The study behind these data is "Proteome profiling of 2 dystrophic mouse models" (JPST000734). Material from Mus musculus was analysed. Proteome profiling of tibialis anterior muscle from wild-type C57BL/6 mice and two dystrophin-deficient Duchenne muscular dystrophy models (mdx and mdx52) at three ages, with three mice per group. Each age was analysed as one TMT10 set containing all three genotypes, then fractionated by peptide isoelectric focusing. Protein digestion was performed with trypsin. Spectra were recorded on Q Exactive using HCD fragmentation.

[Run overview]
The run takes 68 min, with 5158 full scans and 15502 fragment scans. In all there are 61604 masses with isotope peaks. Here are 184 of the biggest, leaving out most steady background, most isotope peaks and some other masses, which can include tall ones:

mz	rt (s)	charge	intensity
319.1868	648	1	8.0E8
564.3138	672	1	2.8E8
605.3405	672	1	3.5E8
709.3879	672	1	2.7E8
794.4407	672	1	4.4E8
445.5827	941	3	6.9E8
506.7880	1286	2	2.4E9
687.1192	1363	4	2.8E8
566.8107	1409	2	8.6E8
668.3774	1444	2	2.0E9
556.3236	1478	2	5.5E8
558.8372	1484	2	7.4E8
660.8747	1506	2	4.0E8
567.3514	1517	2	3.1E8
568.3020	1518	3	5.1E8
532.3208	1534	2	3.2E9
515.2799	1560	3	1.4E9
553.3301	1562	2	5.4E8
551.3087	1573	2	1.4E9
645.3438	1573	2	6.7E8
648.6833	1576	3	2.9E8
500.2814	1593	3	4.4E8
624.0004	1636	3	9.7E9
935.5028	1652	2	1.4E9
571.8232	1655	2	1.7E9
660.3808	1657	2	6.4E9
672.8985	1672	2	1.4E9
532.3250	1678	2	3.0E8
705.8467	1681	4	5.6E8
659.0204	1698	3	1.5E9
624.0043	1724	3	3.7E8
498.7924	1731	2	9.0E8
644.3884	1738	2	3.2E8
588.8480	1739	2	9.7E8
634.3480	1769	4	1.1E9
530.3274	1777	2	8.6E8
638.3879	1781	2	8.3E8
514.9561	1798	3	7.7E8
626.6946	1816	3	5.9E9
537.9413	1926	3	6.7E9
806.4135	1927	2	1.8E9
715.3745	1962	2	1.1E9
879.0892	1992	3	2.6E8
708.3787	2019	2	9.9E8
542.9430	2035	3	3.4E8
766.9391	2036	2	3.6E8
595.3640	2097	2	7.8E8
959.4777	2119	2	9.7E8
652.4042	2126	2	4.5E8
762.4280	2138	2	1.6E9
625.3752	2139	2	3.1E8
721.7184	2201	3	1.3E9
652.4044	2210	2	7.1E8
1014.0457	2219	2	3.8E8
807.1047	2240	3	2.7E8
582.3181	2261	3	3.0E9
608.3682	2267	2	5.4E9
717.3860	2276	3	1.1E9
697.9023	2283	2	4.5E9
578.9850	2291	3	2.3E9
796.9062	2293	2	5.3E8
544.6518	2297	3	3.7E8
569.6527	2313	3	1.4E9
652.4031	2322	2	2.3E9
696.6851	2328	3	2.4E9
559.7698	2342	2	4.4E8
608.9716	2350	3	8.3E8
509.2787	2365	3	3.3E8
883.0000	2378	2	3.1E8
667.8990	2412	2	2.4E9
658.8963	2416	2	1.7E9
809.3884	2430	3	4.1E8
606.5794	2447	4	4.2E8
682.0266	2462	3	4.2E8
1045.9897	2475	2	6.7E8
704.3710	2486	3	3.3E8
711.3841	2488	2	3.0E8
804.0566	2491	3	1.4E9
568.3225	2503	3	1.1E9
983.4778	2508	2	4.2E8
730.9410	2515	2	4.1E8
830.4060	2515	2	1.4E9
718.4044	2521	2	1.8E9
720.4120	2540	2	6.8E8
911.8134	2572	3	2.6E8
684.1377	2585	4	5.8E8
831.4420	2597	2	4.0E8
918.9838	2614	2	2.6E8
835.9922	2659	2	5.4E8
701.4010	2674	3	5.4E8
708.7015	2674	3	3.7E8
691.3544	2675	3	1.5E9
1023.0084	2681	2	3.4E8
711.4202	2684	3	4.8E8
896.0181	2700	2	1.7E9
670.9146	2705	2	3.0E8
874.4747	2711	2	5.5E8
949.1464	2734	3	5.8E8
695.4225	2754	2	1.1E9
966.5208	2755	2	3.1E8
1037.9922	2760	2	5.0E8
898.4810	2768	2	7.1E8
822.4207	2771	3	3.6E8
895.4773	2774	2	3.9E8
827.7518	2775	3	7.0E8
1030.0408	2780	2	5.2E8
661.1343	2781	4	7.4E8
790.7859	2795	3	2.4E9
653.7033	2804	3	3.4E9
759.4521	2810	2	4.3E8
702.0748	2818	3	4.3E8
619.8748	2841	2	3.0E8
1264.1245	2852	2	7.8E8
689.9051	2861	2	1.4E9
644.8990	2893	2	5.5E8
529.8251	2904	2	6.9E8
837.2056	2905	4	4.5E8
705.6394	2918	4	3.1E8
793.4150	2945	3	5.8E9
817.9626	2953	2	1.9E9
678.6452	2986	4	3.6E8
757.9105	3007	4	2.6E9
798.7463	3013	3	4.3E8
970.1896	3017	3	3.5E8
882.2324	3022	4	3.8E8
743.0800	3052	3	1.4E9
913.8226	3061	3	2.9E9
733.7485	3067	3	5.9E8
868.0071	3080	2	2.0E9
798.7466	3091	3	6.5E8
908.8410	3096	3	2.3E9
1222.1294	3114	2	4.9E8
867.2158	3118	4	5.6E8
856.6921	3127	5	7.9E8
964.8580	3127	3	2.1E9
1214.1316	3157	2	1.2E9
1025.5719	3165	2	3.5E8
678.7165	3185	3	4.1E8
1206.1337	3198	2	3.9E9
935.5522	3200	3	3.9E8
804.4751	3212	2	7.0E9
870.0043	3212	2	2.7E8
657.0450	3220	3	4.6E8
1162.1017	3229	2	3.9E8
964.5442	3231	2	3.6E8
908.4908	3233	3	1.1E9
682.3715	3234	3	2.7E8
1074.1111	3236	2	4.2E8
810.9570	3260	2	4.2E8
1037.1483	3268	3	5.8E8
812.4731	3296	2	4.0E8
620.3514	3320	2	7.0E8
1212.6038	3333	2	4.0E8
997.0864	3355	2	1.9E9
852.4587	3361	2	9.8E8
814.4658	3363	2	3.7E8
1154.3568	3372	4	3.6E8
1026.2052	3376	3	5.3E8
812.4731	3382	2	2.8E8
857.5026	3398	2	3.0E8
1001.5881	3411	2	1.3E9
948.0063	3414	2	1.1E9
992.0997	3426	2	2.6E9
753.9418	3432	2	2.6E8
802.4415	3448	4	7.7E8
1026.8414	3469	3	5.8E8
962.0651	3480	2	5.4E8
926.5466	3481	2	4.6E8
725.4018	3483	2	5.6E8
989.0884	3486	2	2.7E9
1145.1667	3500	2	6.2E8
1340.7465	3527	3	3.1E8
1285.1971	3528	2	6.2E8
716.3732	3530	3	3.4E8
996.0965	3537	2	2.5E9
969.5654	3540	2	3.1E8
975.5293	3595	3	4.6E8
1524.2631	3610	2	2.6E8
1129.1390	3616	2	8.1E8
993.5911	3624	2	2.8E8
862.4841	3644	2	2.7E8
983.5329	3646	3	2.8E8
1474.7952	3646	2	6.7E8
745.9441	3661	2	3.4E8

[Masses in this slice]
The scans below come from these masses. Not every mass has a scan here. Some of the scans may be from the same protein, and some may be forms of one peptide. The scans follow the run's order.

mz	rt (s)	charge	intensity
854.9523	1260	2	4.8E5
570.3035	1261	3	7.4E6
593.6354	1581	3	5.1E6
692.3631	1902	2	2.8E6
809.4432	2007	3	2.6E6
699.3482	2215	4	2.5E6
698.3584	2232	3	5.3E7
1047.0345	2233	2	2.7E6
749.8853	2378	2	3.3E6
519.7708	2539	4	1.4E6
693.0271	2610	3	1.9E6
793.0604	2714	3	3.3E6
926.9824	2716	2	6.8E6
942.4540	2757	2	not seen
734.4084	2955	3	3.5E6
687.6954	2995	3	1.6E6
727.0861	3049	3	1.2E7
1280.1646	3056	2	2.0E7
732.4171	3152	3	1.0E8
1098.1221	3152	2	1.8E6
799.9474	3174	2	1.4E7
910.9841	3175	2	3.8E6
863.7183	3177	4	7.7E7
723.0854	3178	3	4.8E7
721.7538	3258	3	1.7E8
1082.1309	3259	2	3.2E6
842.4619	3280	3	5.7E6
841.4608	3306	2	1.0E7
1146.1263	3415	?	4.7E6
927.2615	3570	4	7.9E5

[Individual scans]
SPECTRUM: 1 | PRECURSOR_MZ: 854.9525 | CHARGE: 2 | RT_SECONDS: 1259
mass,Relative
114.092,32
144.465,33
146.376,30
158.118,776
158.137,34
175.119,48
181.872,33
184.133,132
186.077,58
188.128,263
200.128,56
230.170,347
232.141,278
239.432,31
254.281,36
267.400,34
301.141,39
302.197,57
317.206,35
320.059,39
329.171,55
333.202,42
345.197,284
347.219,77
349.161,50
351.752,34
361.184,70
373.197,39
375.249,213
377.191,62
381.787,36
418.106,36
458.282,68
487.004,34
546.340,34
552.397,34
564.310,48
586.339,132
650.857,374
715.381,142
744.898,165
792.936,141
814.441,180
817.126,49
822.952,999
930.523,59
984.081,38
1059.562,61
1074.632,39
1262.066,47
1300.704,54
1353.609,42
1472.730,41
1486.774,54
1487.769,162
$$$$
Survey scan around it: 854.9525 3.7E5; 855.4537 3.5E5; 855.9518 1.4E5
Rank 1: (tmt)-DLQEM(ox)K(tmt)EEGR, 99%
Identified fragments: y_1 = 175.119; intact tag = 230.170; y_2 = 232.141; a_1 = 317.206; b_1 = 345.197; y_3 = 361.184; b_2 = 458.282; b_3 = 586.339; b_4 = 715.381; precursor-CH4SO++ = 822.952; y_6-CH4SO = 930.523; y_7-CH4SO = 1059.562; y_9-CH4SO = 1300.704

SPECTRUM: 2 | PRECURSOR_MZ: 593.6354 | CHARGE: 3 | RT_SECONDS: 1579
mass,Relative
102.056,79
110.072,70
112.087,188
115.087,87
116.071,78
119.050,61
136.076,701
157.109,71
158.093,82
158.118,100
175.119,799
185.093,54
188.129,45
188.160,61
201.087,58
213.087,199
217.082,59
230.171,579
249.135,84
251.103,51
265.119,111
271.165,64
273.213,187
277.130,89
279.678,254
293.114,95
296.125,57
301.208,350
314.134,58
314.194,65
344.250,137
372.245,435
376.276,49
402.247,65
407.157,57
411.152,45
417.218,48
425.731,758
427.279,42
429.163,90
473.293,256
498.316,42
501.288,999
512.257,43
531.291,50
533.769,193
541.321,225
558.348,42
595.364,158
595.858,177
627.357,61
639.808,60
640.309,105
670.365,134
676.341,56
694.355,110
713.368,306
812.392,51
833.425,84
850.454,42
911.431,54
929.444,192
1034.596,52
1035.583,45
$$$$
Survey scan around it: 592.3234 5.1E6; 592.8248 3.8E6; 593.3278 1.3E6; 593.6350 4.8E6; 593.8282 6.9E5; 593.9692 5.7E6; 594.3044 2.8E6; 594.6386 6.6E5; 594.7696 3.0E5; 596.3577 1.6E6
Rank 1: (tmt)-AAEPDTDYENLRR, 99%
Identified fragments: immonium E = 102.056; immonium R-NH3 = 112.087; immonium Y = 136.076; y_1-H2O = 157.109; y_1-NH3 = 158.093; y_1 = 175.119; int. PD-CO = 185.093; int. AE = 201.087; int. PD = 213.087; int. DT = 217.082; intact tag = 230.171; int. YE-CO = 265.119; y_4-NH3++ = 271.165; a_1 = 273.213; y_4++ = 279.678; int. YE = 293.114; int. PDT-H2O = 296.125; b_1 = 301.208; int. PDT = 314.134; y_2-NH3 = 314.194; a_2 = 344.250; b_2 = 372.245; int. YEN = 407.157; y_6-NH3++ = 417.218; y_6++ = 425.731; y_3-NH3 = 427.279; int. PDTD = 429.163; a_3 = 473.293; b_3 = 501.288; y_8++ = 533.769; y_4-NH3 = 541.321; y_4 = 558.348; y_10++ = 639.808; y_5-NH3 = 670.365; b_5 = 713.368; y_6-NH3 = 833.425; y_6 = 850.454; b_7-H2O = 911.431; b_7 = 929.444

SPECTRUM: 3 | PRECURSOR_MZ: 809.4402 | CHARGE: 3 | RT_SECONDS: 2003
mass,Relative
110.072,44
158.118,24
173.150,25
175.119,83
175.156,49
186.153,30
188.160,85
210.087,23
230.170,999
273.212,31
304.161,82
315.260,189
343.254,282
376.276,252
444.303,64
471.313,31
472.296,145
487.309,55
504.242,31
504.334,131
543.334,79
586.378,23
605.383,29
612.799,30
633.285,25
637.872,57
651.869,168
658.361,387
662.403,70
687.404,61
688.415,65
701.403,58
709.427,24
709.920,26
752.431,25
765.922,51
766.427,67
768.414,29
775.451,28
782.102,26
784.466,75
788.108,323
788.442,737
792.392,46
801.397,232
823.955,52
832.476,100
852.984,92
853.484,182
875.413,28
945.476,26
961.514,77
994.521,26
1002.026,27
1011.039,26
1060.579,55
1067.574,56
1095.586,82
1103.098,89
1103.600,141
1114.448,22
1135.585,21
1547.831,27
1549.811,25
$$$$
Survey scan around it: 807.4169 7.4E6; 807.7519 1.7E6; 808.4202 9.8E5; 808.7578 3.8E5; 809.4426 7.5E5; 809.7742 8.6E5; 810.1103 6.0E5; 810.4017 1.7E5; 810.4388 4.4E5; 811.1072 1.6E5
Rank 1: (tmt)-LEADGTEK(tmt)VEGSM(ox)TQK(tmt), 99%
Identified fragments: intact tag = 230.170; a_1 = 315.260; b_1 = 343.254; y_1 = 376.276; a_2 = 444.303; b_2 = 472.296; y_2-NH3 = 487.309; y_2 = 504.334; b_3 = 543.334; int. EK(tmt)V = 586.378; y_3 = 605.383; b_8++ = 651.869; b_4 = 658.361; y_4-CH4SO = 688.415; b_9++ = 701.403; b_10++ = 765.922; b_10++ isotope = 766.427; y_5-CH4SO = 775.451; precursor-CH4SO+++ = 788.108; precursor-CH4SO+++ isotope = 788.442; y_6-CH4SO = 832.476; b_7 = 945.476; y_7-CH4SO = 961.514; y_8-CH4SO = 1060.579

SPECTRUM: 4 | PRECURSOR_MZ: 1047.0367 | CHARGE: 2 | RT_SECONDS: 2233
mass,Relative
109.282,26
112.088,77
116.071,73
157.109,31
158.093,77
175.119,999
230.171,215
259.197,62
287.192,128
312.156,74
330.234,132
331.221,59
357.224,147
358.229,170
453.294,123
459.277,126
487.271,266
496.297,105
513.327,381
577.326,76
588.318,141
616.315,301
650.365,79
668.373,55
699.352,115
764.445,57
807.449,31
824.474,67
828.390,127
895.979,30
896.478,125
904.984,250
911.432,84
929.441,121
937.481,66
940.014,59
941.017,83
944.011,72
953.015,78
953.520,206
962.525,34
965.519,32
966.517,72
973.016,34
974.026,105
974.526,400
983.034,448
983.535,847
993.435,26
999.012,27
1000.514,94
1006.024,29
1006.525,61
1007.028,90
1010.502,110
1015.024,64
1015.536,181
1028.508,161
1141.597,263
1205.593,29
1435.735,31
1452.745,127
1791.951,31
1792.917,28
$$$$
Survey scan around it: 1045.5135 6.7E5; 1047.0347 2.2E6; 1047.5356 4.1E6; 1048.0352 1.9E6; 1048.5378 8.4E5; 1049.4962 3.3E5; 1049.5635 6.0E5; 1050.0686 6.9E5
Rank 1: (tmt)-GAEEM(ox)ETVIPVDVM(ox)RR, 99%
Identified fragments: immonium R-NH3 = 112.088; y_1-H2O = 157.109; y_1-NH3 = 158.093; y_1 = 175.119; intact tag = 230.171; a_1 = 259.197; b_1 = 287.192; int. PVD = 312.156; a_2 = 330.234; y_2 = 331.221; b_2 = 358.229; a_3 = 459.277; b_3 = 487.271; y_4-CH4SO = 513.327; y_4 = 577.326; a_4 = 588.318; b_4 = 616.315; b_5-CH4SO = 699.352; y_7-CH4SO = 824.474; b_6-CH4SO = 828.390; b_7-CH4SO = 929.441; b_7 = 993.435; b_8-CH4SO = 1028.508; b_9-CH4SO = 1141.597; b_9 = 1205.593; b_12-CH4SO = 1452.745

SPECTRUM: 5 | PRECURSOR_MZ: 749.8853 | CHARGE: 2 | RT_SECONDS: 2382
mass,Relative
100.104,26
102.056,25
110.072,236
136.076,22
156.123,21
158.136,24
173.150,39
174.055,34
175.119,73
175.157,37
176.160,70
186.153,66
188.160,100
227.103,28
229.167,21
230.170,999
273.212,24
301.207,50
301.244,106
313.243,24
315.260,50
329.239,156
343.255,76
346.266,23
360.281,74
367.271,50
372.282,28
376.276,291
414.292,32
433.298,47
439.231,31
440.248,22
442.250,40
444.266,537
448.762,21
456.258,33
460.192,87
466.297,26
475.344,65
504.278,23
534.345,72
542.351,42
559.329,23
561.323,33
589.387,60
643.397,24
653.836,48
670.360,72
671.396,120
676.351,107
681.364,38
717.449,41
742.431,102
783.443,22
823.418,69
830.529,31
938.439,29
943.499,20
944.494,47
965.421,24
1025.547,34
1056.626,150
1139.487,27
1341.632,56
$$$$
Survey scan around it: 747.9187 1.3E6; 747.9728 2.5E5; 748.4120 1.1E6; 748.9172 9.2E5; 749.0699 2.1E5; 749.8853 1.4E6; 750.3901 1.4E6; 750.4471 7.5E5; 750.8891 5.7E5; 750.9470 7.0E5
Rank 1: (tmt)-LW(diox)DC(cam)ETGK(tmt), 90%
Identified fragments: immonium E = 102.056; intact tag = 230.170; a_1 = 315.260; b_1 = 343.255; y_1 = 376.276; y_2 = 433.298; y_3 = 534.345; b_2 = 561.323; b_3 = 676.351; y_5 = 823.418; y_6 = 938.439; b_5 = 965.421; y_7-NH3 = 1139.487

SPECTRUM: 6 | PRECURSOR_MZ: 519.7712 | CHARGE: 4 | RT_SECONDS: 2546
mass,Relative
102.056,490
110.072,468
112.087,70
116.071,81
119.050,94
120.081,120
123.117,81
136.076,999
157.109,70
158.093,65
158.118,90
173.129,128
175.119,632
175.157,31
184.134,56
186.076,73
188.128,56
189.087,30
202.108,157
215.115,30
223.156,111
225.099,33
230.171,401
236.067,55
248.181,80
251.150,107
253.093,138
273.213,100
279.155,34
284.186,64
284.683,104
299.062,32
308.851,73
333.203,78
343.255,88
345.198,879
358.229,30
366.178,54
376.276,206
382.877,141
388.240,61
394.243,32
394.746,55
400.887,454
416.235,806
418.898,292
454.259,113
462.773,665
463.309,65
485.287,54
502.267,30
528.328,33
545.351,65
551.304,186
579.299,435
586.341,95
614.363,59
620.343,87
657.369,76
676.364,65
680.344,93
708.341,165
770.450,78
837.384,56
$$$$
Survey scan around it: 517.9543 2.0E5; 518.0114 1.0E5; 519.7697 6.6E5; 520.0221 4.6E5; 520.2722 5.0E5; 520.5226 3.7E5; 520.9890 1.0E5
Rank 1: (tmt)-N(deam)AYEESLDHLETLRR, 99%
Identified fragments: immonium E = 102.056; immonium H = 110.072; immonium R-NH3 = 112.087; immonium Y = 136.076; y_1-H2O = 157.109; y_1-NH3 = 158.093; y_1 = 175.119; int. HL-CO = 223.156; int. DH-CO = 225.099; intact tag = 230.171; int. HL = 251.150; int. DH = 253.093; y_7+++ = 308.851; b_1 = 345.198; int. LDH = 366.178; a_2 = 388.240; y_6++ = 394.243; b_2 = 416.235; y_7-NH3++ = 454.259; y_7++ = 462.773; y_4-NH3 = 528.328; y_4 = 545.351; a_3 = 551.304; b_3 = 579.299; y_10++ = 620.343; y_5-NH3 = 657.369; a_4 = 680.344; b_4 = 708.341; y_6-NH3 = 770.450; b_5 = 837.384

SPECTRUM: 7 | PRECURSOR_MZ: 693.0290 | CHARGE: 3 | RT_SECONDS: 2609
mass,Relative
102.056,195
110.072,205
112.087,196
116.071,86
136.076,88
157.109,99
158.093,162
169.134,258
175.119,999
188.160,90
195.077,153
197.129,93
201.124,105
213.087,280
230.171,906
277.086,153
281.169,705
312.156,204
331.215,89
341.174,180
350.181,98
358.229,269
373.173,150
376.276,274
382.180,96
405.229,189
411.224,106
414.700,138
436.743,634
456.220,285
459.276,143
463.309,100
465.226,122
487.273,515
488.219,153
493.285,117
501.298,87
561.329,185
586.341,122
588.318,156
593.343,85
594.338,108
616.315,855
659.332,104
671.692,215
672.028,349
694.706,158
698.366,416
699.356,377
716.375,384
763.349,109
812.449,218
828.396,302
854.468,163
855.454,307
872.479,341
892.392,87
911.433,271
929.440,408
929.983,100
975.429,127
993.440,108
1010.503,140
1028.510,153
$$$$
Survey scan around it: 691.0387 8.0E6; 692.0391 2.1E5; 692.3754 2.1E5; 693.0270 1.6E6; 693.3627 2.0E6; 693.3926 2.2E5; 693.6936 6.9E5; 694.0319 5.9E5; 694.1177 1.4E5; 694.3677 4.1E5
Compared with scan 4, this peptide measures about 15.99 Da lighter. Shared peaks include that scan's b_2, b_3, b_4, b_7 and y_1. Shifted by that mass: that scan's y_4 to 561.329.
Rank 1: (tmt)-GAEEM(ox)ETVIPVDVMRR, 99%
Identified fragments: immonium E = 102.056; immonium R-NH3 = 112.087; y_1-H2O = 157.109; y_1-NH3 = 158.093; int. PV-CO = 169.134; y_1 = 175.119; int. PV = 197.129; int. TV = 201.124; intact tag = 230.171; int. EM(ox) = 277.086; y_4++ = 281.169; int. PVD = 312.156; b_2 = 358.229; int. PVDV = 411.224; y_7++ = 436.743; a_3 = 459.276; b_3 = 487.273; y_8++ = 493.285; y_4 = 561.329; a_4 = 588.318; y_10++ = 593.343; b_4 = 616.315; y_5-NH3 = 659.332; precursor-CH4SO+++ = 671.692; precursor-CH4SO+++ isotope = 672.028; int. PVDVMR = 698.366; b_5-CH4SO = 699.356; b_5 = 763.349; b_6-CH4SO = 828.396; y_7-H2O = 854.468; y_7-NH3 = 855.454; y_7 = 872.479; b_6 = 892.392; b_7-CH4SO = 929.440; b_7-H2O = 975.429; b_7 = 993.440; b_8-CH4SO = 1028.510

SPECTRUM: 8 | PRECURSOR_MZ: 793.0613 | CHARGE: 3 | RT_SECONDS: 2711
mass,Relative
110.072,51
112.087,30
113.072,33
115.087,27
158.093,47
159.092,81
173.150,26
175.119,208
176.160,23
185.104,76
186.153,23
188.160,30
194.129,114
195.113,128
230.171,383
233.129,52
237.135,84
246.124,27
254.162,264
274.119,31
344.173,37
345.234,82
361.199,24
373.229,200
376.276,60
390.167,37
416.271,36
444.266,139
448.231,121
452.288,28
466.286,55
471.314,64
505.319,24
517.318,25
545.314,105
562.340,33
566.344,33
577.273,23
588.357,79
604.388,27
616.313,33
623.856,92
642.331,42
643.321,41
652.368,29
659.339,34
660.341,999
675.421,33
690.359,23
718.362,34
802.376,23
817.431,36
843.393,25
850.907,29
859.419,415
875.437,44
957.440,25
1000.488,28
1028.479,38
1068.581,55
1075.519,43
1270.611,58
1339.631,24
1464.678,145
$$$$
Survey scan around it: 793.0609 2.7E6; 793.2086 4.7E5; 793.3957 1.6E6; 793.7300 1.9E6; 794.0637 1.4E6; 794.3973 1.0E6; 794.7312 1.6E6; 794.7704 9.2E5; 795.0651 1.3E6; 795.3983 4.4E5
Rank 1: (tmt)-E(me)ATDPRPYEAENAIESWR, 90%
Identified fragments: immonium R-NH3 = 112.087; y_1-NH3 = 158.093; immonium W = 159.092; y_1 = 175.119; intact tag = 230.171; int. SW-CO = 246.124; int. PR = 254.162; int. SW = 274.119; y_2-NH3 = 344.173; a_1 = 345.234; y_2 = 361.199; b_1 = 373.229; int. PYE = 390.167; a_2 = 416.271; b_2 = 444.266; y_3 = 448.231; a_3 = 517.318; b_3 = 545.314; y_4 = 577.273; b_4-H2O = 642.331; b_9-NH3++ = 643.321; b_4 = 660.341; y_5 = 690.359; y_13-NH3++ = 802.376; y_14-NH3++ = 850.907; y_14++ = 859.419; y_7 = 875.437; y_9 = 1075.519; y_12 = 1464.678

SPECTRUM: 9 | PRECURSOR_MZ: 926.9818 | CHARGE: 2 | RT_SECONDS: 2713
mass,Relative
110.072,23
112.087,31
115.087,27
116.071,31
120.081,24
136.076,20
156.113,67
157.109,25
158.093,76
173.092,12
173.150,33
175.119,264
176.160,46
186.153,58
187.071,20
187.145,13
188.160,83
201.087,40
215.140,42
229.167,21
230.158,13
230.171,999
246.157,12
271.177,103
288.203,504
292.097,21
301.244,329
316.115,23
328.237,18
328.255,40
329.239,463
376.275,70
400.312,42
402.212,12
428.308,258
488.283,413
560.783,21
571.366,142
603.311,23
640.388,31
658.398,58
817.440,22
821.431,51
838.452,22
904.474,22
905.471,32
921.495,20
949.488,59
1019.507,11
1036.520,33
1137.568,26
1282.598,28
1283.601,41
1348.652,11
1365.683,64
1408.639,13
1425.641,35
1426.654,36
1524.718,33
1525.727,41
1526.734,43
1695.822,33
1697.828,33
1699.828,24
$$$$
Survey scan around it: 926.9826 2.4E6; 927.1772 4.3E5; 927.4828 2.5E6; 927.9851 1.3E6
Rank 1: (tmt)-VVETM(diox)QSTLDAEIR, 90%
Identified fragments: immonium R-NH3 = 112.087; y_1-H2O = 157.109; y_1-NH3 = 158.093; int. AE-CO = 173.092; y_1 = 175.119; int. DA = 187.071; int. TL-CO = 187.145; int. AE = 201.087; int. TL = 215.140; intact tag = 230.171; y_2-NH3 = 271.177; y_2 = 288.203; int. M(diox)Q = 292.097; a_1 = 301.244; int. DAE = 316.115; b_1 = 329.239; a_2 = 400.312; b_2 = 428.308; y_4 = 488.283; y_5 = 603.311; b_4-H2O = 640.388; b_4 = 658.398; y_7 = 817.440; b_5 = 821.431; y_8 = 904.474; a_6 = 921.495; b_6 = 949.488; b_7 = 1036.520; b_8 = 1137.568; b_10-NH3 = 1348.652; b_10 = 1365.683; y_12-NH3 = 1408.639; y_13 = 1524.718; y_13 isotope = 1525.727; y_13 2nd isotope = 1526.734

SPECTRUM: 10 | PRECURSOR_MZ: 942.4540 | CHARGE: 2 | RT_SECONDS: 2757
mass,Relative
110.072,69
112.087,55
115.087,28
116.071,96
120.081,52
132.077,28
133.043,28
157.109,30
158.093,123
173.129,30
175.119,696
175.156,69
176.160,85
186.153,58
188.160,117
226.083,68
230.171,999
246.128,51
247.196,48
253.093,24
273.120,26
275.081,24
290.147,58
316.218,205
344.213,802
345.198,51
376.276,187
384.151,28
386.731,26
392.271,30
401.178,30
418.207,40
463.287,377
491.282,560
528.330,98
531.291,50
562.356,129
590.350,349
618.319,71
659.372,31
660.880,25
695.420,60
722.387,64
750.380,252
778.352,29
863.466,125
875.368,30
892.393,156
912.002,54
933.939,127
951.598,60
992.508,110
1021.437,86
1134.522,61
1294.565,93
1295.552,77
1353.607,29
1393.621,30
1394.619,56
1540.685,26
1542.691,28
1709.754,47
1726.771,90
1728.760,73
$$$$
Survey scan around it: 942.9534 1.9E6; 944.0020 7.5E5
Rank 1: (tmt)-NFVC(cam)LENC(cam)SLQDR, 99%
Identified fragments: immonium R-NH3 = 112.087; immonium F = 120.081; immonium C(cam) = 133.043; y_1-H2O = 157.109; y_1-NH3 = 158.093; y_1 = 175.119; intact tag = 230.171; y_2-NH3 = 273.120; int. NC(cam) = 275.081; y_2 = 290.147; a_1 = 316.218; b_1 = 344.213; y_3-NH3 = 401.178; y_3 = 418.207; a_2 = 463.287; b_2 = 491.282; y_4 = 531.291; a_3 = 562.356; b_3 = 590.350; y_5 = 618.319; a_4 = 722.387; b_4 = 750.380; y_6 = 778.352; b_5 = 863.466; y_7-NH3 = 875.368; y_7 = 892.393; precursor-NH3++ = 933.939; b_6 = 992.508; y_8 = 1021.437; y_9 = 1134.522; y_10 = 1294.565; b_9 = 1353.607; y_11 = 1393.621; y_12 = 1540.685

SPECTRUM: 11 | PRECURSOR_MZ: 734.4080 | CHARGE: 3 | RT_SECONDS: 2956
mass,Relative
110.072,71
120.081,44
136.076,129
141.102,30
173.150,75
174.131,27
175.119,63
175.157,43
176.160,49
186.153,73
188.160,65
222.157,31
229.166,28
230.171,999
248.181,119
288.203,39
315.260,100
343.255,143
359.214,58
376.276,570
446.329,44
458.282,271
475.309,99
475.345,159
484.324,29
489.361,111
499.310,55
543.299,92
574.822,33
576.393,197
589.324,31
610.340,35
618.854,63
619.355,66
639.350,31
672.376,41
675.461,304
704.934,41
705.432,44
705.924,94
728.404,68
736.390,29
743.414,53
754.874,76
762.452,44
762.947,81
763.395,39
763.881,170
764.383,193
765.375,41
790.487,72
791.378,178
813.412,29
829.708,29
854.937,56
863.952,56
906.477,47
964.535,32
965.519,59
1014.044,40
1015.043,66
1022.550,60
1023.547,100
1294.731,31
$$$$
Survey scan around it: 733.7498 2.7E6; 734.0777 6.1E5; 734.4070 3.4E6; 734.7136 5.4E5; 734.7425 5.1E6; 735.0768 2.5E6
Rank 1: (tmt)-LDWDK(tmt)AWDVTVK(tmt) plus a potassium ion in place of a proton (+37.956 Da), site not determined, 90%
Identified fragments: intact tag = 230.171; a_1 = 315.260; b_1 = 343.255; y_1 = 376.276; b_2 = 458.282; y_2 = 475.345; y_3 = 576.393; y_4 = 675.461; precursor-H2O+++ = 728.404; b_8-H2O++ = 754.874; b_8++ = 763.881; b_8++ isotope = 764.383; y_5 = 790.487; b_9++ = 813.412; b_10-H2O++ = 854.937; y_10-NH3++ = 863.952

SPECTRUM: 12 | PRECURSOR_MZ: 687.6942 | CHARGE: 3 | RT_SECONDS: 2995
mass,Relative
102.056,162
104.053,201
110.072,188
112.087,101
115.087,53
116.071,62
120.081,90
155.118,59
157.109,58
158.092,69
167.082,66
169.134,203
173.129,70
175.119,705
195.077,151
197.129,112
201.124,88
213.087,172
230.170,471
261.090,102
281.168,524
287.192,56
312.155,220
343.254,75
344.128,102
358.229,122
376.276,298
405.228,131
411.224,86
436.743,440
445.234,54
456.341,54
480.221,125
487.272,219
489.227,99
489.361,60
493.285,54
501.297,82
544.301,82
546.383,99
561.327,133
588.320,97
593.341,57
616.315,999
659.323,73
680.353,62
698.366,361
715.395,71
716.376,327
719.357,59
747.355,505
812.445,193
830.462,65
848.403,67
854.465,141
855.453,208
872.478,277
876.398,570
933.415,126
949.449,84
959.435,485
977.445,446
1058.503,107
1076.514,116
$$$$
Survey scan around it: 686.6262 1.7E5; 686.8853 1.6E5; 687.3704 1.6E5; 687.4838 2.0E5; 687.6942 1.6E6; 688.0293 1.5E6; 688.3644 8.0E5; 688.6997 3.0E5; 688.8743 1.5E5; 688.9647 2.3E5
Compared with scan 7, the neutral mass is about 16.00 Da lighter. Recurring here: that scan's b_4, y_1, y_4, y_4++, y_7, y_7++, y_8++ and y_10++. Moved by the same mass: scan 7's b_5 to 747.355, b_6 to 876.398, b_7 to 977.445.
Rank 1: (tmt)-GAEEMETVIPVDVMRR, 99%
Identified fragments: immonium E = 102.056; immonium M = 104.053; immonium R-NH3 = 112.087; y_1-H2O = 157.109; y_1-NH3 = 158.092; int. PV-CO = 169.134; int. TV-CO = 173.129; y_1 = 175.119; int. PV = 197.129; int. TV = 201.124; intact tag = 230.170; int. EM = 261.090; y_4++ = 281.168; b_1 = 287.192; int. PVD = 312.155; b_2 = 358.229; int. PVDV = 411.224; y_7++ = 436.743; y_3-NH3 = 445.234; b_3 = 487.272; y_8++ = 493.285; y_4-NH3 = 544.301; y_4 = 561.327; a_4 = 588.320; y_10++ = 593.341; b_4 = 616.315; int. PVDVMR = 698.366; a_5 = 719.357; b_5 = 747.355; a_6 = 848.403; y_7-H2O = 854.465; y_7-NH3 = 855.453; y_7 = 872.478; b_6 = 876.398; a_7 = 949.449; b_7-H2O = 959.435; b_7 = 977.445; b_8-H2O = 1058.503; b_8 = 1076.514

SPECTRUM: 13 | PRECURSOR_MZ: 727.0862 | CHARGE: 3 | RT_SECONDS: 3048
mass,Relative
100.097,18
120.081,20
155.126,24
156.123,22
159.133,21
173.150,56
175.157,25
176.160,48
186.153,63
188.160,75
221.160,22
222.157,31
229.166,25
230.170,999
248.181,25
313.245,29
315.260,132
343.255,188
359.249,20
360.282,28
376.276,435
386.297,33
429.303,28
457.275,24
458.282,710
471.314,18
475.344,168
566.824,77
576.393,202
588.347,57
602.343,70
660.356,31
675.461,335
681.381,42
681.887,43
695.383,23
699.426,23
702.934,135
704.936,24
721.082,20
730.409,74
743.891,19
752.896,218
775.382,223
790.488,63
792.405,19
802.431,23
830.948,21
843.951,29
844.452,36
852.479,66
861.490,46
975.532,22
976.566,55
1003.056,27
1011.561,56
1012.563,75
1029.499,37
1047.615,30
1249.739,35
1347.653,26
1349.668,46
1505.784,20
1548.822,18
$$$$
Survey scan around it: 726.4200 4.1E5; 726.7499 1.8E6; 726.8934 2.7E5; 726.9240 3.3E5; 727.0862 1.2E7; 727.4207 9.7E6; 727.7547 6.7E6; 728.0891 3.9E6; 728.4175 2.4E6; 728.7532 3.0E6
Relative to scan 11, this peptide measures about 21.97 Da lighter. The peaks in common include that scan's b_1, b_2, y_1, y_2, y_3, y_4 and y_5. Shifted by that mass, divided by the ion's charge: that scan's b_8++ to 752.896, b_9++ to 802.431.
Rank 1: (tmt)-LDW(ox)DK(tmt)AWDVTVK(tmt), 90%
Identified fragments: intact tag = 230.170; a_1 = 315.260; b_1 = 343.255; y_1-NH3 = 359.249; y_1 = 376.276; int. K(tmt)A = 429.303; b_2 = 458.282; y_2 = 475.344; b_5++ = 566.824; y_3 = 576.393; b_6++ = 602.343; b_3 = 660.356; y_4 = 675.461; b_7++ = 695.383; y_8++ = 702.934; precursor-H2O+++ = 721.082; int. DK(tmt)AW = 730.409; b_8-H2O++ = 743.891; b_8++ = 752.896; b_4 = 775.382; y_5 = 790.488; b_9++ = 802.431; b_10-H2O++ = 843.951; b_10-H2O++ isotope = 844.452; y_10-H2O++ = 852.479; y_10++ = 861.490; y_6 = 976.566; y_7 = 1047.615

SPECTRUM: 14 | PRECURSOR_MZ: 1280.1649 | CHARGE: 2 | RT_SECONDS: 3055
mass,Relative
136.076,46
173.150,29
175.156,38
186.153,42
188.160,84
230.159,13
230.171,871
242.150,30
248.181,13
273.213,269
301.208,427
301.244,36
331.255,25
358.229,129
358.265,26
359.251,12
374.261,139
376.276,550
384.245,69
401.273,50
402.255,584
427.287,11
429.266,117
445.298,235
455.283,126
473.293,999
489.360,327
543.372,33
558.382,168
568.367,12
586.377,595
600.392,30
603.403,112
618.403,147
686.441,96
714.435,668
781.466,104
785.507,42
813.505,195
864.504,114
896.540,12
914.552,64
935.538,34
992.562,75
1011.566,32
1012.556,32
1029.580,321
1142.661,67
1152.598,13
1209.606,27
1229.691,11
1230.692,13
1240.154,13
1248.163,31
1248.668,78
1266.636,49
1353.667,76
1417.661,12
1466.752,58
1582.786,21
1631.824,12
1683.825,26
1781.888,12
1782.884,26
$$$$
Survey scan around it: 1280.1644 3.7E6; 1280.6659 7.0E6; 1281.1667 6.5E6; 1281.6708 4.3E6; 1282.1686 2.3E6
Rank 1: (tmt)-ATAIQVTDISGGC(cam)GAM(ox)YEIK(tmt), 99%
Identified fragments: immonium Y = 136.076; intact tag = 230.171; int. IQ = 242.150; a_1 = 273.213; b_1 = 301.208; y_1-H2O = 358.265; y_1-NH3 = 359.251; a_2 = 374.261; y_1 = 376.276; b_2-H2O = 384.245; b_2 = 402.255; a_3 = 445.298; b_3-H2O = 455.283; b_3 = 473.293; y_2 = 489.360; a_4 = 558.382; b_4-H2O = 568.367; b_4 = 586.377; y_3-H2O = 600.392; y_3 = 618.403; a_5 = 686.441; b_5 = 714.435; y_4 = 781.466; a_6 = 785.507; b_6 = 813.505; y_5-CH4SO = 864.504; b_7-H2O = 896.540; b_7 = 914.552; y_6-CH4SO = 935.538; y_7-CH4SO = 992.562; b_8-H2O = 1011.566; b_8-NH3 = 1012.556; b_8 = 1029.580; b_9 = 1142.661; y_8-CH4SO = 1152.598; b_10 = 1229.691; b_10 isotope = 1230.692; precursor-CH4SO++ = 1248.163; precursor-CH4SO++ isotope = 1248.668; y_10-CH4SO = 1266.636; y_11-CH4SO = 1353.667; y_11 = 1417.661; y_12-CH4SO = 1466.752; b_15 = 1631.824; y_15-CH4SO = 1781.888

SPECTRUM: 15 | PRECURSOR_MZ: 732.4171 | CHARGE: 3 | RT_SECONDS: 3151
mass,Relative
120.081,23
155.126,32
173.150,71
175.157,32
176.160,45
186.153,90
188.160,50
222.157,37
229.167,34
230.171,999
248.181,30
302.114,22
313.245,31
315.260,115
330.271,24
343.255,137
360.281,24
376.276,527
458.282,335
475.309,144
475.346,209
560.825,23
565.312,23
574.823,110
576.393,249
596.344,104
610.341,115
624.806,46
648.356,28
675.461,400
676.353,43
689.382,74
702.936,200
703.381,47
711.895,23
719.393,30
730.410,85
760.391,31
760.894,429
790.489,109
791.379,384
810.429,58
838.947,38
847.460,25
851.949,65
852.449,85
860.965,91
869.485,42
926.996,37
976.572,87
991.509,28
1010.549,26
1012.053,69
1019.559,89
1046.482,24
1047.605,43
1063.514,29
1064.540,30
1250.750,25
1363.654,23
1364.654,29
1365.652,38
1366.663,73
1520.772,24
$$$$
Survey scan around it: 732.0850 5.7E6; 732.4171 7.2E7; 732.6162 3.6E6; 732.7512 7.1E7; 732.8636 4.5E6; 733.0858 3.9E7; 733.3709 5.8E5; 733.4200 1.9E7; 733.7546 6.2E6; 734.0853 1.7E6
Compared with scan 11, the neutral mass is about 5.97 Da lighter. The peaks in common include scan 11's b_1, b_2, y_1, y_2, y_3, y_4 and y_5. Moved by the same mass, divided by the ion's charge: that scan's b_8++ to 760.894, b_9++ to 810.429.
Rank 1: (tmt)-LDW(diox)DK(tmt)AWDVTVK(tmt), 90%
Identified fragments: intact tag = 230.171; int. WD = 302.114; a_1 = 315.260; b_1 = 343.255; y_1 = 376.276; b_2 = 458.282; y_2 = 475.346; b_5++ = 574.823; y_3 = 576.393; b_6++ = 610.341; a_3 = 648.356; y_4 = 675.461; b_3 = 676.353; y_8++ = 702.936; b_7++ = 703.381; int. DK(tmt)AW = 730.410; b_8++ = 760.894; y_5 = 790.489; b_4 = 791.379; b_9++ = 810.429; b_10-H2O++ = 851.949; b_10-H2O++ isotope = 852.449; y_10++ = 869.485; y_11++ = 926.996; y_6 = 976.572; y_7 = 1047.605; b_8 = 1520.772

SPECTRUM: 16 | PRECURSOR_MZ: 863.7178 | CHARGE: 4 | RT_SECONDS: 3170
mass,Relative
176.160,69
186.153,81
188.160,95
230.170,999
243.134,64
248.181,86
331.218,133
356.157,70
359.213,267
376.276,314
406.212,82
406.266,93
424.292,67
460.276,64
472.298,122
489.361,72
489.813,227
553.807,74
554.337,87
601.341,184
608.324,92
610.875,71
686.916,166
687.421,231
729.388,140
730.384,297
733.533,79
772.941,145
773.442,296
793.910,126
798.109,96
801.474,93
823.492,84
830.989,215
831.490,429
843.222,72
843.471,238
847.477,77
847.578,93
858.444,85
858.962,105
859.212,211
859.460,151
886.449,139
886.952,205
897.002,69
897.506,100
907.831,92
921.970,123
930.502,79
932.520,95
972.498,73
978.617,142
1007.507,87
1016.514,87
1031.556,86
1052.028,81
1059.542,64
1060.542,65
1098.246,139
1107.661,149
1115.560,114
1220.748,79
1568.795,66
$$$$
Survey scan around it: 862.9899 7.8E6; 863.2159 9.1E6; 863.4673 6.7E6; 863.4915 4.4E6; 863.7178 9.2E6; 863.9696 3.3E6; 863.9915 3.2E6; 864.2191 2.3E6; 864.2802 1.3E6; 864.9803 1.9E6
Rank 1: (tmt)-ELEEISERLEEAGGATSAQVEM(ox)NK(tmt)K(tmt), 90%
Identified fragments: intact tag = 230.170; a_1 = 331.218; b_1 = 359.213; y_1 = 376.276; y_3++ = 424.292; b_2 = 472.298; b_3 = 601.341; b_8++ = 608.324; b_10++ = 729.388; b_4 = 730.384; y_2 = 733.533; b_11++ = 793.910; b_5 = 843.471; y_3 = 847.578; precursor-H2O++++ = 859.212; precursor-NH3++++ = 859.460; b_14++ = 886.449; b_14++ isotope = 886.952; b_15++ = 921.970; b_6 = 930.502; b_16++ = 972.498; b_7 = 1059.542; b_7 isotope = 1060.542; b_19++ = 1115.560; b_11-H2O = 1568.795

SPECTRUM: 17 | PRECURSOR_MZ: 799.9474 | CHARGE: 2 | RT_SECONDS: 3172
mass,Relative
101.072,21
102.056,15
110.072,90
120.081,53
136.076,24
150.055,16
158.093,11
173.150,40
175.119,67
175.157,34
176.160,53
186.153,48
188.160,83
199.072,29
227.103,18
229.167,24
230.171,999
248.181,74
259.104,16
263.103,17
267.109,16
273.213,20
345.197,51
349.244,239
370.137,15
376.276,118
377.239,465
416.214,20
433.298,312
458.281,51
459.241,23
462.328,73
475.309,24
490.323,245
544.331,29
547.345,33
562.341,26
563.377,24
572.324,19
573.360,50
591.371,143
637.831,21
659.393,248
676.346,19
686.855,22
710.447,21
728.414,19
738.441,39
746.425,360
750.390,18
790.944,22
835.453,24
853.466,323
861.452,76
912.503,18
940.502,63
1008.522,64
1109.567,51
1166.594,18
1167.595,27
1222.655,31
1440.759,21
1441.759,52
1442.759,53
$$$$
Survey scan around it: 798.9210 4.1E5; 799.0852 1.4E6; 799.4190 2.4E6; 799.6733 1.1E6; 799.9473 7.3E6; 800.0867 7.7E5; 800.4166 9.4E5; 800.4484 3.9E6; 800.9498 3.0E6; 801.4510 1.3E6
Rank 1: (tmt)-FLTFDSPEGK(tmt), 99%
Identified fragments: immonium E = 102.056; immonium F = 120.081; int. PE = 227.103; intact tag = 230.171; int. FD = 263.103; a_1 = 349.244; y_1 = 376.276; b_1 = 377.239; y_2 = 433.298; a_2 = 462.328; b_2 = 490.323; y_3-H2O = 544.331; y_3 = 562.341; a_3 = 563.377; b_3-H2O = 573.360; b_3 = 591.371; y_4 = 659.393; a_4 = 710.447; y_5-H2O = 728.414; b_4 = 738.441; y_5 = 746.425; precursor-H2O++ = 790.944; b_5-H2O = 835.453; b_5 = 853.466; y_6 = 861.452; a_6 = 912.503; b_6 = 940.502; y_7 = 1008.522; y_8 = 1109.567; b_8 = 1166.594; y_9 = 1222.655

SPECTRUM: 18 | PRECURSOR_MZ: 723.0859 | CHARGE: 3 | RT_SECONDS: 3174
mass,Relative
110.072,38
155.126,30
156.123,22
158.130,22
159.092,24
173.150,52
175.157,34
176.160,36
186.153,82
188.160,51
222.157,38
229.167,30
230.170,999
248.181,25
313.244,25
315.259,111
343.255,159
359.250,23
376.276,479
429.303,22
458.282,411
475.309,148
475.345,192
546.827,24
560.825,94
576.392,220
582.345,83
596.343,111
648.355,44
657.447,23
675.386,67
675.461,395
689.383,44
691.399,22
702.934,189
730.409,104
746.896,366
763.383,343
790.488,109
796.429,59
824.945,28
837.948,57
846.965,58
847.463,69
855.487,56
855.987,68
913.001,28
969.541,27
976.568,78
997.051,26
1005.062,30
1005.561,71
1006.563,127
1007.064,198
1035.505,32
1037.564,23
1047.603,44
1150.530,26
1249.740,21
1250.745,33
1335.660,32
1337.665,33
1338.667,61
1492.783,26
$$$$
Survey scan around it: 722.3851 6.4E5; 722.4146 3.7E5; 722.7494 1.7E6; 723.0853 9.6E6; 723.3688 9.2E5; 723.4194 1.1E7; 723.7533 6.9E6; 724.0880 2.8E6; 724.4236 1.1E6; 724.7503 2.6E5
Compared with scan 13, the neutral mass is about 12.00 Da lighter. Recurring here: that scan's y_1, y_2, y_3, y_4, y_5, y_6, y_7 and y_8++. Moved by the same mass, divided by the ion's charge: scan 13's b_3 to 648.355, b_4 to 763.383, b_5++ to 560.825, b_6++ to 596.343, b_7++ to 689.383.
Rank 1: (tmt)-LDW(kyn)DK(tmt)AWDVTVK(tmt), 90%
Identified fragments: immonium W = 159.092; intact tag = 230.170; a_1 = 315.259; b_1 = 343.255; y_1-NH3 = 359.250; y_1 = 376.276; int. K(tmt)A = 429.303; b_2 = 458.282; y_2 = 475.345; b_5++ = 560.825; y_3 = 576.392; b_6++ = 596.343; b_3 = 648.355; y_4-H2O = 657.447; y_4 = 675.461; b_7++ = 689.383; y_8++ = 702.934; int. DK(tmt)AW = 730.409; b_8++ = 746.896; b_4 = 763.383; y_5 = 790.488; b_9++ = 796.429; b_10-H2O++ = 837.948; y_10++ = 855.487; y_10++ isotope = 855.987; y_11++ = 913.001; y_6 = 976.568; y_7 = 1047.603; b_8 = 1492.783

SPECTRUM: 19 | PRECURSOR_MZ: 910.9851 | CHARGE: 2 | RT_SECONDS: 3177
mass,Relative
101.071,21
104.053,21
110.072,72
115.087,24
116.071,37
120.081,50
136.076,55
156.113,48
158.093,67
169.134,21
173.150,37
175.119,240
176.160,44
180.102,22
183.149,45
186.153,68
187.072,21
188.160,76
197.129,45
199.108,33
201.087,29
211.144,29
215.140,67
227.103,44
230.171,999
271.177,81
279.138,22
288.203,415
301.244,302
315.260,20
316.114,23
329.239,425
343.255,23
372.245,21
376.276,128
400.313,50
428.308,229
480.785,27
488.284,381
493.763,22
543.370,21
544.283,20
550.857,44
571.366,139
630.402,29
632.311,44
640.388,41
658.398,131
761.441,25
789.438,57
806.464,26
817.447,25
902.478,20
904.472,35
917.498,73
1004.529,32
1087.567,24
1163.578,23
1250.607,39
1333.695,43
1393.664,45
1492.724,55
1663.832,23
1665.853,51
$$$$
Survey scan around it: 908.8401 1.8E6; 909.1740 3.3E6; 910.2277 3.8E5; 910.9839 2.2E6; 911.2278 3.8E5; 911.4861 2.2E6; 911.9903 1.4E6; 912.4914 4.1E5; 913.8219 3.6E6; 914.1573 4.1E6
Against scan 9, the neutral mass is about 31.99 Da lighter. Shared peaks include scan 9's b_1, b_2, b_4, y_1, y_2, y_4, y_7 and y_8. Shifted by that mass: that scan's b_5 to 789.438, b_6 to 917.498, b_7 to 1004.529, b_10 to 1333.695, y_13 to 1492.724.
Rank 1: (tmt)-VVETMQSTLDAEIR, 99%
Identified fragments: immonium Q = 101.071; immonium M = 104.053; y_1-NH3 = 158.093; y_1 = 175.119; int. DA = 187.072; int. TL-H2O = 197.129; int. AE = 201.087; int. TL = 215.140; intact tag = 230.171; y_2-NH3 = 271.177; y_2 = 288.203; a_1 = 301.244; int. DAE = 316.114; b_1 = 329.239; a_2 = 400.313; b_2 = 428.308; y_4 = 488.284; a_4 = 630.402; b_4-H2O = 640.388; b_4 = 658.398; a_5 = 761.441; b_5 = 789.438; y_7 = 817.447; precursor-NH3++ = 902.478; y_8 = 904.472; b_6 = 917.498; b_7 = 1004.529; b_8-H2O = 1087.567; y_10 = 1163.578; b_10 = 1333.695; y_12 = 1393.664; y_13 = 1492.724

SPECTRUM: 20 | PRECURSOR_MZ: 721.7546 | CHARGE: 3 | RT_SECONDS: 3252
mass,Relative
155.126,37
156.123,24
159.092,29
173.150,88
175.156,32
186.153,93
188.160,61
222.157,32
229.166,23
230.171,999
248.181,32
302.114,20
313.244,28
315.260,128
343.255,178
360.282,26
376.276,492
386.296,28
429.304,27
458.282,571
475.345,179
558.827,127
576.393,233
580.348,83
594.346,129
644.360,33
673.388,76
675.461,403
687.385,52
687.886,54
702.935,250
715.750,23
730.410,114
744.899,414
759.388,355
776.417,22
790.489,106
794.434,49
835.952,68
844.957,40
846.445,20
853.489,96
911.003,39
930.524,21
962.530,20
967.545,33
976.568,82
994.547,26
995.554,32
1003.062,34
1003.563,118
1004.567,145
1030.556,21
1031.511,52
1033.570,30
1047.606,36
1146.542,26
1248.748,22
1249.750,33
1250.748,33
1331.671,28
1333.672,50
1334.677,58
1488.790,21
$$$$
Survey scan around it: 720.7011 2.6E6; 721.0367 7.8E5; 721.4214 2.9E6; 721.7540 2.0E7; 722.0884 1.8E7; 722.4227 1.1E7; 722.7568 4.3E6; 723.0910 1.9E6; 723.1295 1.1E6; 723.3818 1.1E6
Compared with scan 18, the neutral mass is about 3.99 Da lighter. Recurring here: that scan's y_1, y_2, y_3, y_4, y_5, y_6, y_7 and y_8++. Shifted by that mass, divided by the ion's charge: scan 18's b_3 to 644.360, b_4 to 759.388, b_5++ to 558.827, b_6++ to 594.346, b_7++ to 687.385.
Rank 1: (tmt)-LDWDK(tmt)AWDVTVK(tmt), 99%
Identified fragments: immonium W = 159.092; intact tag = 230.171; int. DW = 302.114; a_1 = 315.260; b_1 = 343.255; y_1 = 376.276; int. K(tmt)A = 429.304; b_2 = 458.282; y_2 = 475.345; b_5++ = 558.827; y_3 = 576.393; b_6++ = 594.346; b_3 = 644.360; y_4 = 675.461; b_7++ = 687.385; b_7++ isotope = 687.886; y_8++ = 702.935; precursor-H2O+++ = 715.750; int. WDK(tmt)A = 730.410; b_8++ = 744.899; b_4 = 759.388; y_5 = 790.489; b_9++ = 794.434; b_10-H2O++ = 835.952; b_10++ = 844.957; y_10++ = 853.489; y_11++ = 911.003; y_6 = 976.568; y_7 = 1047.606; b_8 = 1488.790

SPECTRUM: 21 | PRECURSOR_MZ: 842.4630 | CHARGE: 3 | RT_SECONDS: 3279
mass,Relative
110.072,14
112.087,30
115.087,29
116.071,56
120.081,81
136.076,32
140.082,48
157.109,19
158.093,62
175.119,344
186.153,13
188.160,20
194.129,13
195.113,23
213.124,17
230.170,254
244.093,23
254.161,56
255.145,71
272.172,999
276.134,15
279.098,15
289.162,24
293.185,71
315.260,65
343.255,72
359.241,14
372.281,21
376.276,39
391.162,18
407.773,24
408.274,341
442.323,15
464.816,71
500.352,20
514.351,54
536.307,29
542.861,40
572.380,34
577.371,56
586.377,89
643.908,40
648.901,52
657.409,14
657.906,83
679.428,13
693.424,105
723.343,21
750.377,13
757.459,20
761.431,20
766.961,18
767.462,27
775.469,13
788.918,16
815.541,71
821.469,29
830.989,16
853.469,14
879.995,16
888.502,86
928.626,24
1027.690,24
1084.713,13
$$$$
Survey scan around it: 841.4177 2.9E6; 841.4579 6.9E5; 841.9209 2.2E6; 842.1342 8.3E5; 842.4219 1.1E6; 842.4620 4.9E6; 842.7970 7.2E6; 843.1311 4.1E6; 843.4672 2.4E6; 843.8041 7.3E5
Rank 1: (tmt)-LK(tmt)DIVGSE(me)AFQDYVTDPR, 90%
Identified fragments: immonium R-NH3 = 112.087; immonium F = 120.081; immonium Y = 136.076; y_1-H2O = 157.109; y_1-NH3 = 158.093; y_1 = 175.119; intact tag = 230.170; int. QD = 244.093; y_2-H2O = 254.161; y_2-NH3 = 255.145; y_2 = 272.172; int. FQ = 276.134; int. DY = 279.098; a_1 = 315.260; b_1 = 343.255; int. FQD = 391.162; b_3++ = 408.274; b_4++ = 464.816; b_5++ = 514.351; b_6++ = 542.861; b_7-H2O++ = 577.371; b_7++ = 586.377; b_8-H2O++ = 648.901; b_8++ = 657.906; b_9++ = 693.424; y_6 = 750.377; b_10++ = 766.961; b_10++ isotope = 767.462; b_3 = 815.541; b_11++ = 830.989; b_12-NH3++ = 879.995; b_12++ = 888.502; b_4 = 928.626; b_5 = 1027.690; b_6 = 1084.713

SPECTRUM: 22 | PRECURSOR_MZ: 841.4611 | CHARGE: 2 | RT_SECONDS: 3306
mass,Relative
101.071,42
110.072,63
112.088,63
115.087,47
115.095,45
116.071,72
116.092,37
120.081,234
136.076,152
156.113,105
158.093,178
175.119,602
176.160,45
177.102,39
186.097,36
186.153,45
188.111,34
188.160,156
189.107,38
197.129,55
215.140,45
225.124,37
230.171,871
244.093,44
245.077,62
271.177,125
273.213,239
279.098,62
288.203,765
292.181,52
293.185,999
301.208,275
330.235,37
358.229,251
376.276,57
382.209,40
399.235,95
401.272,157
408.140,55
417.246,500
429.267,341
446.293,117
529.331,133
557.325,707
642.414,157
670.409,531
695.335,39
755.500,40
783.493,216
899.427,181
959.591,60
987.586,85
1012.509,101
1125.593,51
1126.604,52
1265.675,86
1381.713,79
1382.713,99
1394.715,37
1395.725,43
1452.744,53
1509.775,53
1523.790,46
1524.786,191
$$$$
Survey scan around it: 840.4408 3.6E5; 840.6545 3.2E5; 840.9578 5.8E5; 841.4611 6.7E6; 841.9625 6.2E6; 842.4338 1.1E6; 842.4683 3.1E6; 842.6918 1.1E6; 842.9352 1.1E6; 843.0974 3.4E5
Rank 1: (tmt)-AGAQLIGFYDEIR, 99%
Identified fragments: immonium Q = 101.071; immonium R-NH3 = 112.088; immonium F = 120.081; immonium Y = 136.076; y_1-NH3 = 158.093; y_1 = 175.119; intact tag = 230.171; int. DE = 245.077; y_2-NH3 = 271.177; a_1 = 273.213; int. YD = 279.098; y_2 = 288.203; b_1 = 301.208; a_2 = 330.235; b_2 = 358.229; y_3-H2O = 399.235; a_3 = 401.272; int. YDE = 408.140; y_3 = 417.246; b_3 = 429.267; a_4 = 529.331; b_4 = 557.325; a_5 = 642.414; b_5 = 670.409; y_5 = 695.335; a_6 = 755.500; b_6 = 783.493; y_7 = 899.427; a_8 = 959.591; b_8 = 987.586; y_8 = 1012.509; y_9 = 1125.593; y_9 isotope = 1126.604; b_10 = 1265.675; y_12 = 1381.713; y_12 isotope = 1382.713; b_11 = 1394.715; b_11 isotope = 1395.725

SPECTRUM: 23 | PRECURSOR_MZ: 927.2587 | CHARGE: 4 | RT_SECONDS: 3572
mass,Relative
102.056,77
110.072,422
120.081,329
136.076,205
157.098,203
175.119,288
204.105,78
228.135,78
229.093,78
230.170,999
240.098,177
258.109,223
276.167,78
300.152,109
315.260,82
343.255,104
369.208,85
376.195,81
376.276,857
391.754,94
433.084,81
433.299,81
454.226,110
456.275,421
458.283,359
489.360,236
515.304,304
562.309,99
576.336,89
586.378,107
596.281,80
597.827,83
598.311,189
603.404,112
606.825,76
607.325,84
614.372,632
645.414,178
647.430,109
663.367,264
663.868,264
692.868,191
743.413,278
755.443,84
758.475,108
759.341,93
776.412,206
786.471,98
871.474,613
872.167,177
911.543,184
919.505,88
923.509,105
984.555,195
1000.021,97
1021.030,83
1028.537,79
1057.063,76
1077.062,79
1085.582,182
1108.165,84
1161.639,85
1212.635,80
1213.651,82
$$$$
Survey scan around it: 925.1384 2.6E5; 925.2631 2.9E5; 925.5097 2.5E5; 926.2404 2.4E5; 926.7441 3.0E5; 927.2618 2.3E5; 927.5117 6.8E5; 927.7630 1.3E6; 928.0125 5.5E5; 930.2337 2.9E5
Rank 1: (tmt)-IDGVEQLNNILVIGM(diox)TNRPDLIDEALLRPGR, 35%; alternatively other, 65%
Identified fragments: immonium E = 102.056; y_1 = 175.119; intact tag = 230.170; a_1 = 315.260; b_1 = 343.255; y_7++ = 391.754; y_8++ = 456.275; b_2 = 458.283; b_3 = 515.304; a_4 = 586.378; b_4 = 614.372; b_5 = 743.413; b_6 = 871.474; y_8 = 911.543; b_7 = 984.555; y_17++ = 1000.021; y_18++ = 1028.537; b_9 = 1212.635

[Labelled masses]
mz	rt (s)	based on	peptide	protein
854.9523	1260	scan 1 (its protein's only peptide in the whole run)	(tmt)-DLQEM(ox)K(tmt)EEGR	Slc2a1 (rests on one peptide)
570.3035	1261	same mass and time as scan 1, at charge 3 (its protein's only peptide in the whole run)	(tmt)-DLQEM(ox)K(tmt)EEGR	Slc2a1 (rests on one peptide)
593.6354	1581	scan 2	(tmt)-AAEPDTDYENLRR	Ryr1
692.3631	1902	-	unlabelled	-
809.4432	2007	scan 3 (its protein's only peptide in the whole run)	(tmt)-LEADGTEK(tmt)VEGSM(ox)TQK(tmt)	Exoc2 (rests on one peptide)
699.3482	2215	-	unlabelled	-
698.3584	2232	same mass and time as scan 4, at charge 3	(tmt)-GAEEM(ox)ETVIPVDVM(ox)RR	Park7
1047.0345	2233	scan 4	(tmt)-GAEEM(ox)ETVIPVDVM(ox)RR	Park7
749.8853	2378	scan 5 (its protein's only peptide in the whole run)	(tmt)-LW(diox)DC(cam)ETGK(tmt)	Eif3i (rests on one peptide)
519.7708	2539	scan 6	(tmt)-N(deam)AYEESLDHLETLRR	Myh8
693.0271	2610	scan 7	(tmt)-GAEEM(ox)ETVIPVDVMRR	Park7
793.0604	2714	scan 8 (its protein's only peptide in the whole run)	(tmt)-E(me)ATDPRPYEAENAIESWR	Capza2 (rests on one peptide)
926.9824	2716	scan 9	(tmt)-VVETM(diox)QSTLDAEIR	Myh8
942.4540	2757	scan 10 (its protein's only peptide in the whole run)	(tmt)-NFVC(cam)LENC(cam)SLQDR	Ppp1r3c (rests on one peptide)
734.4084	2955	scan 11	(tmt)-LDWDK(tmt)AWDVTVK(tmt) with a potassium ion in place of a proton (+37.956 Da) (unlocalised)	Pygm
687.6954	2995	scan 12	(tmt)-GAEEMETVIPVDVMRR	Park7
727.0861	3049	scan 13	(tmt)-LDW(ox)DK(tmt)AWDVTVK(tmt)	Pygm
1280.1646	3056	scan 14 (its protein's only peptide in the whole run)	(tmt)-ATAIQVTDISGGC(cam)GAM(ox)YEIK(tmt)	Bola3 (rests on one peptide)
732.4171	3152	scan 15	(tmt)-LDW(diox)DK(tmt)AWDVTVK(tmt)	Pygm
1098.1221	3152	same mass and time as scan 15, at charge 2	(tmt)-LDW(diox)DK(tmt)AWDVTVK(tmt)	Pygm
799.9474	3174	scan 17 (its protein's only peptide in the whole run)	(tmt)-FLTFDSPEGK(tmt)	Tars2 (rests on one peptide)
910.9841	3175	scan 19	(tmt)-VVETMQSTLDAEIR	Myh8
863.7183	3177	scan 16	(tmt)-ELEEISERLEEAGGATSAQVEM(ox)NK(tmt)K(tmt)	Myh8
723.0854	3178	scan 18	(tmt)-LDW(kyn)DK(tmt)AWDVTVK(tmt)	Pygm
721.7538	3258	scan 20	(tmt)-LDWDK(tmt)AWDVTVK(tmt)	Pygm
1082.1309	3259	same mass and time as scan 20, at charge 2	(tmt)-LDWDK(tmt)AWDVTVK(tmt)	Pygm
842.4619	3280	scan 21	(tmt)-LK(tmt)DIVGSE(me)AFQDYVTDPR	Ryr1
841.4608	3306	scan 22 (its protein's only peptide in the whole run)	(tmt)-AGAQLIGFYDEIR	Itih5 (rests on one peptide)
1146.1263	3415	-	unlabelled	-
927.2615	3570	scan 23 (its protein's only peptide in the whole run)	(tmt)-IDGVEQLNNILVIGM(diox)TNRPDLIDEALLRPGR (only a guess)	Nsf, if the peptide is right (rests on one peptide)

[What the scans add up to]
- Scans 2 and 21: 2 peptides of Ryanodine receptor 1 (Ryr1, E9PZQ0). These scans cover residues 1326-1338 and 4071-4088 of its 5035 residues.
- Scans 6, 9, 16 and 19: 3 peptides of Myosin-8 (Myh8, P13542). These scans cover residues 1145-1169, 1489-1503 and 1596-1609 of its 1937 residues.